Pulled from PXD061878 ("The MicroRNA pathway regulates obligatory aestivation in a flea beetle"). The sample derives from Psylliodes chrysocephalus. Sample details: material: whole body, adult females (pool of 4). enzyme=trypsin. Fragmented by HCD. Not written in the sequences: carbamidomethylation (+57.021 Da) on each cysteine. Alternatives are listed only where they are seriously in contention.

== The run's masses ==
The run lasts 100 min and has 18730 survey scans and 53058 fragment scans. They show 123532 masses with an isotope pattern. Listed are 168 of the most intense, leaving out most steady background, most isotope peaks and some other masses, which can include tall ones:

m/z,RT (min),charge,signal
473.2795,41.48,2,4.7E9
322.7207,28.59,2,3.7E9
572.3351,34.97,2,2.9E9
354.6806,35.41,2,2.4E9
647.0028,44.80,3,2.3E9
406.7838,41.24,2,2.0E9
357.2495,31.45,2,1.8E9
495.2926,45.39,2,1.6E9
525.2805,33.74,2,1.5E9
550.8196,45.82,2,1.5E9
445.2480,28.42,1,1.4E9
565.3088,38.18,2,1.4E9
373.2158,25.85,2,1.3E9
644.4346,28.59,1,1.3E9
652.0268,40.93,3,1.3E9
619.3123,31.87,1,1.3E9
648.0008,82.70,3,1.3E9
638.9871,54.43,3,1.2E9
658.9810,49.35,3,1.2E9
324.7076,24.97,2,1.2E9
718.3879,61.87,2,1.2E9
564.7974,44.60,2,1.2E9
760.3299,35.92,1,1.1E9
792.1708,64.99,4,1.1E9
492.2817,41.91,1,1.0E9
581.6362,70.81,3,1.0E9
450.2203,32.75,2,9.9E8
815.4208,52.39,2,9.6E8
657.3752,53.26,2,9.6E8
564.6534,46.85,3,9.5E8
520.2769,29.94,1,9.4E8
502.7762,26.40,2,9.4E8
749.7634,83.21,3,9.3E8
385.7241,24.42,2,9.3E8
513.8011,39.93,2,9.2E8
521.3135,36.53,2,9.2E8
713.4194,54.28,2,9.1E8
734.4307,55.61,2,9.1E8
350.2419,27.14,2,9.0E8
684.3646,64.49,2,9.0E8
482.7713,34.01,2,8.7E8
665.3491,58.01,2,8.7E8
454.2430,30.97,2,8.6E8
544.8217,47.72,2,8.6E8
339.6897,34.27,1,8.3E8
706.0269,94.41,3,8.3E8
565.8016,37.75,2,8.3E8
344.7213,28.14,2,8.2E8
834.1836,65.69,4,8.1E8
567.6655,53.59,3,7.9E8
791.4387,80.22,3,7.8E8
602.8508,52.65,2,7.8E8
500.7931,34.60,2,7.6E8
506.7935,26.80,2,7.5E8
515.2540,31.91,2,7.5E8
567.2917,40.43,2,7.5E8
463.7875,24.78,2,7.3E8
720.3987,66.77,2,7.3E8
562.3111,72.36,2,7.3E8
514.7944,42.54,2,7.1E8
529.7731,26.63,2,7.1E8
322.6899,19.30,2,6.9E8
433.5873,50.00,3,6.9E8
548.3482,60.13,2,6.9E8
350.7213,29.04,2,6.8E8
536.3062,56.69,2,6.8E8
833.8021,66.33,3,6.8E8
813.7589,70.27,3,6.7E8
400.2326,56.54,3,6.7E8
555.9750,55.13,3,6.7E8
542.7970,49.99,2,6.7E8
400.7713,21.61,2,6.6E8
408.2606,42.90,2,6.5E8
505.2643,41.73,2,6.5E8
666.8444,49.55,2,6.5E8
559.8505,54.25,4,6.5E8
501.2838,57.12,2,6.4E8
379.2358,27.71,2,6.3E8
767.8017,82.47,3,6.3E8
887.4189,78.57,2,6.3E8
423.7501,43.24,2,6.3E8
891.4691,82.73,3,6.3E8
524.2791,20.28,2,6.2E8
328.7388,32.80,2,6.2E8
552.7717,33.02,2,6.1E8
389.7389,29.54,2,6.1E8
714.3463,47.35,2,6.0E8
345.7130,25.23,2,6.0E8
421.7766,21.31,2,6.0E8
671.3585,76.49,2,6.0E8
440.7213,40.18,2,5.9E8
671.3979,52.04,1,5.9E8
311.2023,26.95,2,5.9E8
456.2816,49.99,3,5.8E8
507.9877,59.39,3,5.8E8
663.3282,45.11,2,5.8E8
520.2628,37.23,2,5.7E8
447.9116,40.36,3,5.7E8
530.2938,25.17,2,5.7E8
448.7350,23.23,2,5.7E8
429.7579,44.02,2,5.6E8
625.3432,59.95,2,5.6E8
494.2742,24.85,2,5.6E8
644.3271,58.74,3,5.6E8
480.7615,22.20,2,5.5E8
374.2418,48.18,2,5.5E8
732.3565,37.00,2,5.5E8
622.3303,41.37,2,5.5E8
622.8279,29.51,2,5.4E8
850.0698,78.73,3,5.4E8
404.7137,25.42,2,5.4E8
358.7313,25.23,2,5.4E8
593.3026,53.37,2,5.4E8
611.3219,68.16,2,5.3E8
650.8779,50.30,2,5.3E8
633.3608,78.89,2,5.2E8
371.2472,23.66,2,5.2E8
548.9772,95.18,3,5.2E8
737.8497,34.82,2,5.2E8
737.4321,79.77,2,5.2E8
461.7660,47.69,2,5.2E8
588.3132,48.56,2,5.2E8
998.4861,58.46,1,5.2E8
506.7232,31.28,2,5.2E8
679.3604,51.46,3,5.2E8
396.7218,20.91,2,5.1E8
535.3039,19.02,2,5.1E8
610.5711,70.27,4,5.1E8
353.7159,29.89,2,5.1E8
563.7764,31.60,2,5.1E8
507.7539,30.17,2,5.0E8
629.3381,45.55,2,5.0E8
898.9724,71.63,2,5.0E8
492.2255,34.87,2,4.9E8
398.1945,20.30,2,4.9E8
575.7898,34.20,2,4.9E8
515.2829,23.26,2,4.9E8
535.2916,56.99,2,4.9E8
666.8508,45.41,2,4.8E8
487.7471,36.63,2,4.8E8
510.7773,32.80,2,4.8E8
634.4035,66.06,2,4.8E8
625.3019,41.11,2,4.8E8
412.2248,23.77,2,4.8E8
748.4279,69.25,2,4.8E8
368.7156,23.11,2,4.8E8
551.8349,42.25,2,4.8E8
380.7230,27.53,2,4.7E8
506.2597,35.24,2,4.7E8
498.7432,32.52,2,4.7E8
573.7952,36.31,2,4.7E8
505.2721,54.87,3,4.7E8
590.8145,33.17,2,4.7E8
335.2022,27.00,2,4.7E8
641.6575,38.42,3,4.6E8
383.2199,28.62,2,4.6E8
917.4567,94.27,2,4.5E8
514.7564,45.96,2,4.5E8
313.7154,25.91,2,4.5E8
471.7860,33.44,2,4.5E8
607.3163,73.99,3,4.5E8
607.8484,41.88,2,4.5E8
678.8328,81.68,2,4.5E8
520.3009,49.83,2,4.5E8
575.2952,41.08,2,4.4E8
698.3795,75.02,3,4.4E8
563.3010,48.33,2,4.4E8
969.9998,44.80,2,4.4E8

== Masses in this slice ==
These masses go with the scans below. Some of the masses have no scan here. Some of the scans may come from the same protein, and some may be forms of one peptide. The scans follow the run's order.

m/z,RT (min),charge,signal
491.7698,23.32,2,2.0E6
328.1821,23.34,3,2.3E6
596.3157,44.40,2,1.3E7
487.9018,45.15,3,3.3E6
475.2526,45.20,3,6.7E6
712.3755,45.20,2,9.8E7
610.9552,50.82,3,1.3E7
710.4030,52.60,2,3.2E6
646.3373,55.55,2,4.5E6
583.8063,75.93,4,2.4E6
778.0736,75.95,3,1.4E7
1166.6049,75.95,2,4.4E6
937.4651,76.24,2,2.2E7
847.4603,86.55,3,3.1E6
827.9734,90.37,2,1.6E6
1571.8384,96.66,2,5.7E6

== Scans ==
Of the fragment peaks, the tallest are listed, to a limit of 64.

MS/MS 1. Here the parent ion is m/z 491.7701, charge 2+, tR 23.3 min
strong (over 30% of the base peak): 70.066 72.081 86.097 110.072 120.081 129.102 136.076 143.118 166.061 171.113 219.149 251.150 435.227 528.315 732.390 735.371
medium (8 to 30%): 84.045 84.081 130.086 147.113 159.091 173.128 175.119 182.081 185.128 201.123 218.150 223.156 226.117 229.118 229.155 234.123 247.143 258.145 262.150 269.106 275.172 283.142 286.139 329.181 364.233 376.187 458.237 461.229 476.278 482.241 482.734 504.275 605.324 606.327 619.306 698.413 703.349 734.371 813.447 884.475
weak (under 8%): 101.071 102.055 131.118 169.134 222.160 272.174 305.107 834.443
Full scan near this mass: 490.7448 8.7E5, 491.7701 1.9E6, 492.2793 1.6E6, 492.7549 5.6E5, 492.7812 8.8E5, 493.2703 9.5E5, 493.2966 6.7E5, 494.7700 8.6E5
Peak identities: 84.05 is imm E-H2O, 86.10 is imm L/I, 102.06 is imm E, 110.07 is imm H, 175.12 is y1, 223.16 is a2, 251.15 is b2, 262.15 is y2, 364.23 is b3, 435.23 is y7²⁺, 504.28 is y4, 619.31 is y5, 732.39 is y6
Candidate peptides:
* IHLDIESR (0.99)

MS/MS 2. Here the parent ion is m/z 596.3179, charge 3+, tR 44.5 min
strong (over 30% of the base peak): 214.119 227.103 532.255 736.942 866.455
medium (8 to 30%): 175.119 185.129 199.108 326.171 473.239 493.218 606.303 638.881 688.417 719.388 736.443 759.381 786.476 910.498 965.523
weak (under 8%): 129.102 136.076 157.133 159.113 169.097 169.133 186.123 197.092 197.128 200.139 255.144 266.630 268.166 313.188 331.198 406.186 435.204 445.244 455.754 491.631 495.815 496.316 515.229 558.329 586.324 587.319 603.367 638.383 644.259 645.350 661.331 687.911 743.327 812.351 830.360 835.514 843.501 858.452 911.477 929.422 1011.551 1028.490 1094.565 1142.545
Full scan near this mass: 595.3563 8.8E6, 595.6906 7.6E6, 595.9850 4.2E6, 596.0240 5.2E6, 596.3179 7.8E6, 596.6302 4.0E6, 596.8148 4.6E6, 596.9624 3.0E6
Peak identities: 129.10 is y1-H2O, 157.13 is a2, 185.13 is b2, 455.75 is y8²⁺, 858.45 is b8-H2O, 910.50 is y8, 1011.55 is y9
Candidate peptides:
* IALESNFTPSELHSLK isolated at M+1 (0.40)

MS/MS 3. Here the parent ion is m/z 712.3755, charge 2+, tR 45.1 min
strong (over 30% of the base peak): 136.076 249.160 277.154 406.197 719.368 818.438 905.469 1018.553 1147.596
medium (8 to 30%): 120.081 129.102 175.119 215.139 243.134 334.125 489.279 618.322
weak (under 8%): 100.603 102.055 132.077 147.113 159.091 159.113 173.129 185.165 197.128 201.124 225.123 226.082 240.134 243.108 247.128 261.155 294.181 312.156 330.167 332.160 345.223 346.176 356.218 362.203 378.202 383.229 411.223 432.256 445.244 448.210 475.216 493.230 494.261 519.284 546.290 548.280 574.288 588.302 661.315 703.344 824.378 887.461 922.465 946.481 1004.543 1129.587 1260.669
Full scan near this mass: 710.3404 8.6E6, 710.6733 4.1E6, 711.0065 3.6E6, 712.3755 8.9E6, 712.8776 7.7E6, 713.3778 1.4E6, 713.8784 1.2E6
Peak identities: 102.06 is imm E, 136.08 is imm Y, 173.13 is int(LS-CO), 175.12 is y1, 201.12 is int(LS), 215.14 is int(LE-CO), 225.12 is int(LE-H2O), 243.13 is int(LE), 249.16 is a2, 277.15 is b2, 312.16 is int(ELS-H2O), 330.17 is int(ELS), 345.22 is y3, 356.22 is int(LEL), 378.20 is a3, 406.20 is b3, 432.26 is y4, 489.28 is y5, 519.28 is b4, 588.30 is b5-H2O, 618.32 is y6, 719.37 is y7, 818.44 is y8, 887.46 is y9-H2O, 905.47 is y9, 1018.55 is y10, 1129.59 is y11-H2O, 1147.60 is y11, 1260.67 is y12
Candidate peptides:
* YLELSVTEGSGIR (0.99)

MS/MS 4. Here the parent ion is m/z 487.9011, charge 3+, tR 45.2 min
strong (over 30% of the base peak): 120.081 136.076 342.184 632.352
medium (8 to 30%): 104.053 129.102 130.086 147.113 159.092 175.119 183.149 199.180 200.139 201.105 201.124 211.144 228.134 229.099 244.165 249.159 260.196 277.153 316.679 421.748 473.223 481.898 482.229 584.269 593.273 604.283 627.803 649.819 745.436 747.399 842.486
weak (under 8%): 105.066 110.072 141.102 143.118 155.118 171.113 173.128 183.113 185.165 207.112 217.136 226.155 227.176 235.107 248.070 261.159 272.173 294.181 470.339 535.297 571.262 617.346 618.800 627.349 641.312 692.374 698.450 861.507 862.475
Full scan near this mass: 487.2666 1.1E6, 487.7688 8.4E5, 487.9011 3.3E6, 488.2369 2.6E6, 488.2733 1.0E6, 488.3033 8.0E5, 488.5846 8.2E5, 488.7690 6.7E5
Peak identities: none made
Candidate peptides: no reliable match

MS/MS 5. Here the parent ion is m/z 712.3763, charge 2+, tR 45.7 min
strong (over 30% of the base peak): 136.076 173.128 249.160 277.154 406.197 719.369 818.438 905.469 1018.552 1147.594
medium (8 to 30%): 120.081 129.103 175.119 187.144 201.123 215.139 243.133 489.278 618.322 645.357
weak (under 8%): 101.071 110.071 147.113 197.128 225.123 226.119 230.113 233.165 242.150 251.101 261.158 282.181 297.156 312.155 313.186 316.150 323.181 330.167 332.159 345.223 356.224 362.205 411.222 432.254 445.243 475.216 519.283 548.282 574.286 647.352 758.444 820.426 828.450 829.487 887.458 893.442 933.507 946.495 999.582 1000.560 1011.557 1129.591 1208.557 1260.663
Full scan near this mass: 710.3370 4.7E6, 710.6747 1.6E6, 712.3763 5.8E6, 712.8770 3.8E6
The same precursor as scan 3. Recurring here: scan 3's y4, y5, y6, y7, y8, y9, y10 and y11.
Peak identities: 136.08 is imm Y, 173.13 is int(LS-CO), 175.12 is y1, 201.12 is int(LS), 215.14 is int(LE-CO), 225.12 is int(LE-H2O), 243.13 is int(LE), 249.16 is a2, 277.15 is b2, 312.16 is int(ELS-H2O), 330.17 is int(ELS), 345.22 is y3, 406.20 is b3, 432.25 is y4, 489.28 is y5, 519.28 is b4, 618.32 is y6, 719.37 is y7, 818.44 is y8, 887.46 is y9-H2O, 905.47 is y9, 1018.55 is y10, 1129.59 is y11-H2O, 1147.59 is y11
Candidate peptides:
* YLELSVTEGSGIR (0.99)

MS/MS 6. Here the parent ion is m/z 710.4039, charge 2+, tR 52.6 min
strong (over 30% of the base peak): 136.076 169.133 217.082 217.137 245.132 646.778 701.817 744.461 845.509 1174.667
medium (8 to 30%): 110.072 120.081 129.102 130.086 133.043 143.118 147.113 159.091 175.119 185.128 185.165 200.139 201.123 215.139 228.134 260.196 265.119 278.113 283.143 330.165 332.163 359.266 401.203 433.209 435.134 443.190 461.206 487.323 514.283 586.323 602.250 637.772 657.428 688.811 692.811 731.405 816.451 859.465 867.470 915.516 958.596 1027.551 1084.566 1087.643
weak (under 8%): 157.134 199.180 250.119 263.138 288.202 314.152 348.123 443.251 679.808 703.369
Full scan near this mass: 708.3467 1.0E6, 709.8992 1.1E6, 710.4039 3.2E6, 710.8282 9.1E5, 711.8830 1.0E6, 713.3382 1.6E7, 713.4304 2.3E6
Peak identities: 129.10 is y1-H2O, 130.09 is y1-NH3, 147.11 is y1, 200.14 is int(QV-CO), 215.14 is int(IT), 217.08 is int(SE), 217.14 is a2, 228.13 is int(QV), 245.13 is b2, 260.20 is y2, 314.15 is b3-H2O, 330.17 is int(SEI), 332.16 is b3, 348.12 is int(MSE), 359.27 is y3, 433.21 is a4, 443.19 is b4-H2O, 461.21 is b4, 487.32 is y4, 657.43 is y6, 744.46 is y7, 845.51 is y8, 958.60 is y9, 1087.64 is y10, 1174.67 is y11
Candidate peptides:
* LMSEITSGIQVIK isolated at M+1 (0.99)

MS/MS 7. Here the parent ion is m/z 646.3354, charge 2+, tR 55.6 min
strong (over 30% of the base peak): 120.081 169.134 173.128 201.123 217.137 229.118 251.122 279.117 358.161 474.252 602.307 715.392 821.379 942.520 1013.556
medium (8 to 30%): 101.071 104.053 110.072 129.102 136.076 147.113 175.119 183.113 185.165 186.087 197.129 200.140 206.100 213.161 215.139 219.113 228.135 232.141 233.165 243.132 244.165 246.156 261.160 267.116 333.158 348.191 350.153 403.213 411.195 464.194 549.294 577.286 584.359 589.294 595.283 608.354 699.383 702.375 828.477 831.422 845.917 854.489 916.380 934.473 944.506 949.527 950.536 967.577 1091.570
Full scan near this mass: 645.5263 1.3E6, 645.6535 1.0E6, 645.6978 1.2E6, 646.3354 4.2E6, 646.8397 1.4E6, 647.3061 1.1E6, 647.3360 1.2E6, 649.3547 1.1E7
Peak identities: 101.07 is imm Q, 104.05 is imm M, 120.08 is imm F, 175.12 is y1, 251.12 is a2, 279.12 is b2, 333.16 is int(FAN), 350.15 is b3, 403.21 is y3, 464.19 is b4, 474.25 is y4, 577.29 is b5, 602.31 is y5, 715.39 is y6, 828.48 is y7, 942.52 is y8, 1013.56 is y9
Candidate peptides:
* MFANILQAPMR (0.99)
Apparently also in the isolation window: SLFLELDANAAK, 2+, precursor 646.34. Ions: 147.11 is y1, 201.12 is b2, 348.19 is b3, 589.29 is y6, 702.38 is y7, 831.42 is y8, 944.51 is y9, 1091.57 is y10

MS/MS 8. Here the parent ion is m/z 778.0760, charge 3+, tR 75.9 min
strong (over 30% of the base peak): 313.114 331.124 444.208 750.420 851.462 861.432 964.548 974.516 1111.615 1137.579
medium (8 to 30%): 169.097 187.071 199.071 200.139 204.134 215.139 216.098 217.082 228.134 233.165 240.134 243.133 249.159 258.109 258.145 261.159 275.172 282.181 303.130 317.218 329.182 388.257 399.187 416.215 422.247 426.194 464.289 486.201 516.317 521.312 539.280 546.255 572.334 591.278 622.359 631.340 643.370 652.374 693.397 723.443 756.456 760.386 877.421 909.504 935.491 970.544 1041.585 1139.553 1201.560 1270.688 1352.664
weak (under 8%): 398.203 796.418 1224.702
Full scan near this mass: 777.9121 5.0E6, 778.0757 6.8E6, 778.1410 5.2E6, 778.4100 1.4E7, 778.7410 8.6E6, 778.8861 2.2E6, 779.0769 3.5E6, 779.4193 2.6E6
Peak identities: 187.07 is b2, 240.13 is int(APA), 258.11 is b3, 258.15 is y2-NH3, 275.17 is y2, 282.18 is int(PAL), 329.18 is int(SGIA), 388.26 is y3, 398.20 is a5, 426.19 is b5, 516.32 is y4, 539.28 is b6, 631.34 is y5, 652.37 is b7, 760.39 is y6, 796.42 is b9, 861.43 is y7, 909.50 is b10, 974.52 is y8, 1137.58 is y9, 1352.66 is y11
Candidate peptides:
* ADAPALLSGIASQYITEDQLQK (0.99)

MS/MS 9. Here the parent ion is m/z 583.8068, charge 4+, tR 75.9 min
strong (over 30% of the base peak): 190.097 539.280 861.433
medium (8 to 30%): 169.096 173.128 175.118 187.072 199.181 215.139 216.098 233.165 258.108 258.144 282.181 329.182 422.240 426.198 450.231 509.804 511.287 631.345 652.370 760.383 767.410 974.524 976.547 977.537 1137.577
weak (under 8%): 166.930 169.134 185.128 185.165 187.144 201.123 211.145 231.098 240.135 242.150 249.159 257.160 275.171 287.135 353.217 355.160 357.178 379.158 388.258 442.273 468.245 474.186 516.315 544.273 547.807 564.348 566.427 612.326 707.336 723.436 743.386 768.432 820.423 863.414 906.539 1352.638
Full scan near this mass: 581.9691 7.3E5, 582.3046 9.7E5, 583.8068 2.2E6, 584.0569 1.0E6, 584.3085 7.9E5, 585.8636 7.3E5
Same neutral mass as scan 8, at another charge and at about the same time. Shared peaks include scan 8's y2, y3, y4, y5, y6, y7, y8 and y9.
Peak identities: 169.10 is int(AP), 173.13 is int(LS-CO), 185.13 is int(AL), 187.07 is b2, 187.14 is int(IT-CO), 201.12 is int(LS), 215.14 is int(IT), 216.10 is int(SQ), 231.10 is int(TE), 240.14 is int(APA), 242.15 is int(QL), 257.16 is y2-H2O, 258.11 is b3, 258.14 is y2-NH3, 275.17 is y2, 282.18 is int(PAL), 287.14 is int(ASQ), 329.18 is int(SGIA), 353.22 is int(APAL), 355.16 is b4, 357.18 is int(DQL), 388.26 is y3, 426.20 is b5, 474.19 is int(TEDQ), 511.29 is a6, 516.32 is y4, 539.28 is b6, 631.35 is y5, 652.37 is b7, 760.38 is y6, 861.43 is y7, 974.52 is y8, 1137.58 is y9
Candidate peptides:
* ADAPALLSGIASQYITEDQLQK (0.99)

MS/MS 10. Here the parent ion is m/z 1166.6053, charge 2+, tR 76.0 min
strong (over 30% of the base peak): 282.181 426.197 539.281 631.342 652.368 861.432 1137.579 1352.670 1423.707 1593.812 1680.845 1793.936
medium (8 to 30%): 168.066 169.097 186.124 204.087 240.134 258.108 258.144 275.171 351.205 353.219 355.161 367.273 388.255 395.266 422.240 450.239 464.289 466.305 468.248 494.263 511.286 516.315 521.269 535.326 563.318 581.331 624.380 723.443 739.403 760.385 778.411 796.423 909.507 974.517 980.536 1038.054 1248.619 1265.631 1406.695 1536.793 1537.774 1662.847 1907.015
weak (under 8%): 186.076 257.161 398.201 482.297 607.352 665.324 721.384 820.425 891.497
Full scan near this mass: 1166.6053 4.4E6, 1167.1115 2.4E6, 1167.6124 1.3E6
Same neutral mass as scan 9, in a different charge state and at about the same time. The peaks in common include scan 9's y2, y3, y4, y5, y6, y7, y8 and y9.
Peak identities: 169.10 is int(AP), 240.13 is int(APA), 257.16 is y2-H2O, 258.11 is b3, 258.14 is y2-NH3, 275.17 is y2, 282.18 is int(PAL), 353.22 is int(APAL), 355.16 is b4, 388.26 is y3, 395.27 is int(PALL), 398.20 is a5, 426.20 is b5, 482.30 is int(PALLS), 511.29 is a6, 516.32 is y4, 521.27 is b6-H2O, 539.28 is b6, 631.34 is y5, 652.37 is b7, 721.38 is b8-H2O, 739.40 is b8, 760.39 is y6, 778.41 is b9-H2O, 796.42 is b9, 861.43 is y7, 891.50 is b10-H2O, 909.51 is b10, 974.52 is y8, 980.54 is b11, 1038.05 is y19²⁺, 1137.58 is y9, 1248.62 is y10-NH3, 1265.63 is y10, 1352.67 is y11, 1423.71 is y12, 1536.79 is y13, 1593.81 is y14, 1662.85 is y15-H2O, 1680.85 is y15, 1793.94 is y16, 1907.02 is y17
Candidate peptides:
* ADAPALLSGIASQYITEDQLQK (0.99)

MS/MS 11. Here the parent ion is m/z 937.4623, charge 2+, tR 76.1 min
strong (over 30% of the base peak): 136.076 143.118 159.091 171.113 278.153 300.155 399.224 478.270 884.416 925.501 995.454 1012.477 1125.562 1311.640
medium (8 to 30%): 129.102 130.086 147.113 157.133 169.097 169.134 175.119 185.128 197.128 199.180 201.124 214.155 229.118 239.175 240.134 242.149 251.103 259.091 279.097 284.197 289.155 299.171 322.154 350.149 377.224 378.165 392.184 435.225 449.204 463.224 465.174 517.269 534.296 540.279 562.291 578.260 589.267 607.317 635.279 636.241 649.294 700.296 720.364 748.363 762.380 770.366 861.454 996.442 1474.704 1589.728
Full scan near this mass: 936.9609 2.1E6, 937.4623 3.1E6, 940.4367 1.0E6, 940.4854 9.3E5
Peak identities: 129.10 is y1-H2O, 130.09 is y1-NH3, 136.08 is imm Y, 143.12 is a2, 147.11 is y1, 157.13 is int(AL-CO), 159.09 is imm W, 171.11 is b2, 185.13 is int(AL), 201.12 is int(TV), 214.16 is int(LQ-CO), 229.12 is int(LD), 242.15 is int(LQ), 251.10 is int(DY-CO), 278.15 is y2, 279.10 is int(DY), 284.20 is b3, 300.16 is int(ALD), 322.15 is int(YW-CO), 350.15 is int(YW), 377.22 is y3, 392.18 is int(LDY), 399.22 is b4, 465.17 is int(DYW), 478.27 is y4, 534.30 is a5, 562.29 is b5, 578.26 is int(LDYW), 607.32 is y5, 748.36 is b6, 770.37 is y6, 861.45 is b7, 884.42 is y7, 995.45 is y8-NH3, 1012.48 is y8, 1125.56 is y9, 1311.64 is y10, 1474.70 is y11, 1589.73 is y12
Candidate peptides:
* VALDYWLQNYETVMK isolated at M+1 (0.99)

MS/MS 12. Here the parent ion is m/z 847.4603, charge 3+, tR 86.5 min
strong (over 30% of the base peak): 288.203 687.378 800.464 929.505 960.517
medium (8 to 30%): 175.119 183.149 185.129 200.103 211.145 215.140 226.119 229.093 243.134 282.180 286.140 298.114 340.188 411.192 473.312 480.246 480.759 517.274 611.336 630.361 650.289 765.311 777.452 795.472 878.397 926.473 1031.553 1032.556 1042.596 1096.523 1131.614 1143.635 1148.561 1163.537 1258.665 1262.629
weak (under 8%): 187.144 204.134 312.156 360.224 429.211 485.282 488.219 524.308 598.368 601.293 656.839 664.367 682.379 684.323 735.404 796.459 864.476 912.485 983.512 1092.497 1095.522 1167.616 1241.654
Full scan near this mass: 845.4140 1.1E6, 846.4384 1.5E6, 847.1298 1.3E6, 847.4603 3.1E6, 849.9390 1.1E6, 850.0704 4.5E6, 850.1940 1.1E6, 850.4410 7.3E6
Peak identities: 175.12 is y1, 183.15 is int(PI-CO), 185.13 is b2, 187.14 is int(TI-CO), 211.15 is int(PI), 215.14 is int(TI), 243.13 is int(IE), 282.18 is b3, 286.14 is int(IDG), 288.20 is y2, 340.19 is int(PIE), 517.27 is y4, 524.31 is b5, 611.34 is int(PIEGTI), 630.36 is y5, 664.37 is b7-H2O, 682.38 is b7, 687.38 is y6, 777.45 is b8-H2O, 795.47 is b8, 800.46 is y7, 864.48 is b9-H2O, 912.49 is y8-NH3, 929.51 is y8, 1042.60 is y9, 1143.64 is y10, 1167.62 is b12, 1241.65 is y11-NH3, 1258.67 is y11
Candidate peptides:
* LAPIEGTISIDGIDTLEIGLNDLR isolated at M+2 (0.99)

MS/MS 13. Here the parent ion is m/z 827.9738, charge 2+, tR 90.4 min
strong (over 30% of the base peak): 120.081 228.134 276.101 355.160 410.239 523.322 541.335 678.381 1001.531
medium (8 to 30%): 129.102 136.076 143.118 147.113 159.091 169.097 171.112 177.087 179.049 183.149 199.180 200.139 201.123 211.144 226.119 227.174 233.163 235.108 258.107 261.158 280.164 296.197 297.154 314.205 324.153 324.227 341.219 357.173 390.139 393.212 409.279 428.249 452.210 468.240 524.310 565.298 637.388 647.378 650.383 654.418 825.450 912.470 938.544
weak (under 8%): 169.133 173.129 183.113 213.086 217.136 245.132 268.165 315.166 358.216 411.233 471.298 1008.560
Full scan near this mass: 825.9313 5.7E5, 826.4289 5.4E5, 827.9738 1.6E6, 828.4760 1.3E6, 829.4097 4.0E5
Peak identities: 120.08 is imm F, 177.09 is y2, 200.14 is a2, 228.13 is b2, 296.20 is int(ISI-H2O), 297.15 is int(NIS-H2O), 314.21 is int(ISI), 315.17 is int(NIS), 324.15 is y3, 324.23 is int(IIP), 341.22 is b3, 355.16 is int(PQE), 410.24 is b4-H2O, 428.25 is b4, 471.30 is int(PILF), 523.32 is b5-H2O, 524.31 is b5-NH3, 541.34 is b5, 565.30 is int(PQEPI), 637.39 is b6-NH3, 647.38 is y6, 654.42 is b6, 678.38 is int(PQEPIL), 1001.53 is y9, 1008.56 is b9
Candidate peptides:
* LNISIIPQEPILFSA (0.99)

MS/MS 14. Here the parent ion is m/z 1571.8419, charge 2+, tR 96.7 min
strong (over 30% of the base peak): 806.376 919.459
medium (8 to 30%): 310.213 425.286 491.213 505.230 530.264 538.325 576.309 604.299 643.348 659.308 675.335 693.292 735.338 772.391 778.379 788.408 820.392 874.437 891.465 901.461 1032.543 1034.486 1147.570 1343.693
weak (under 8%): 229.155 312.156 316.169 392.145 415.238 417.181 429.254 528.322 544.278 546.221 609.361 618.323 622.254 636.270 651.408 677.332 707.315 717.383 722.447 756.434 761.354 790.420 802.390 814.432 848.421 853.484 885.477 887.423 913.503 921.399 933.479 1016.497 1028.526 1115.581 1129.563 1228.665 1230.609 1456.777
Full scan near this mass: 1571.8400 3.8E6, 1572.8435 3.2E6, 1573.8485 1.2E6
Peak identities: none made
Candidate peptides: unassigned

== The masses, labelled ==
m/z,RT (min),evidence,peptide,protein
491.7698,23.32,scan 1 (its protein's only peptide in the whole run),IHLDIESR,Alpha-2-macroglobulin receptor-associated protein (A0A9P0GIL1) (rests on one peptide)
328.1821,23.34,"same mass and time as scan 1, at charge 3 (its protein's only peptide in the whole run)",IHLDIESR,Alpha-2-macroglobulin receptor-associated protein (A0A9P0GIL1) (rests on one peptide)
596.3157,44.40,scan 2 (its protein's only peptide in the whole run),IALESNFTPSELHSLK isolated at M+1 (only a guess),"Alpha-2-macroglobulin receptor-associated protein (A0A9P0GIL1), if the peptide is right (rests on one peptide)"
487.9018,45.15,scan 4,unassigned,-
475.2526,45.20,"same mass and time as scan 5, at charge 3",YLELSVTEGSGIR,Aminopeptidase (A0A9P0D8E9)
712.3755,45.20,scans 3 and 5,YLELSVTEGSGIR,Aminopeptidase (A0A9P0D8E9)
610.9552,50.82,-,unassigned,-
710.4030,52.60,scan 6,LMSEITSGIQVIK isolated at M+1,Uncharacterized protein (A0A9P0CGI8)
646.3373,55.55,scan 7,MFANILQAPMR,Uncharacterized protein (A0A9P0CGI8)
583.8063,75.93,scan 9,ADAPALLSGIASQYITEDQLQK,Aminopeptidase (A0A9P0D8E9)
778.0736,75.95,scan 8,ADAPALLSGIASQYITEDQLQK,Aminopeptidase (A0A9P0D8E9)
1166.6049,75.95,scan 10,ADAPALLSGIASQYITEDQLQK,Aminopeptidase (A0A9P0D8E9)
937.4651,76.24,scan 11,VALDYWLQNYETVMK isolated at M+1,Aminopeptidase (A0A9P0D8E9)
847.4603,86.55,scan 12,LAPIEGTISIDGIDTLEIGLNDLR isolated at M+2,Uncharacterized protein (A0A9P0CGI8)
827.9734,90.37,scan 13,LNISIIPQEPILFSA,Uncharacterized protein (A0A9P0CGI8)
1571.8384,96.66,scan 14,unassigned,-

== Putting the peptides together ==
- Scans 3, 5, 8, 9, 10 and 11: 3 peptides of Aminopeptidase (PSYICH_LOCUS12118, A0A9P0D8E9). These scans cover residues 799-811, 832-846 and 850-871 of its 952 residues.
- Scans 6, 7, 12 and 13: 4 peptides of Uncharacterized protein (PSYICH_LOCUS892, A0A9P0CGI8). These scans cover residues 277-289, 859-869 and 1152-1190 of its 1371 residues.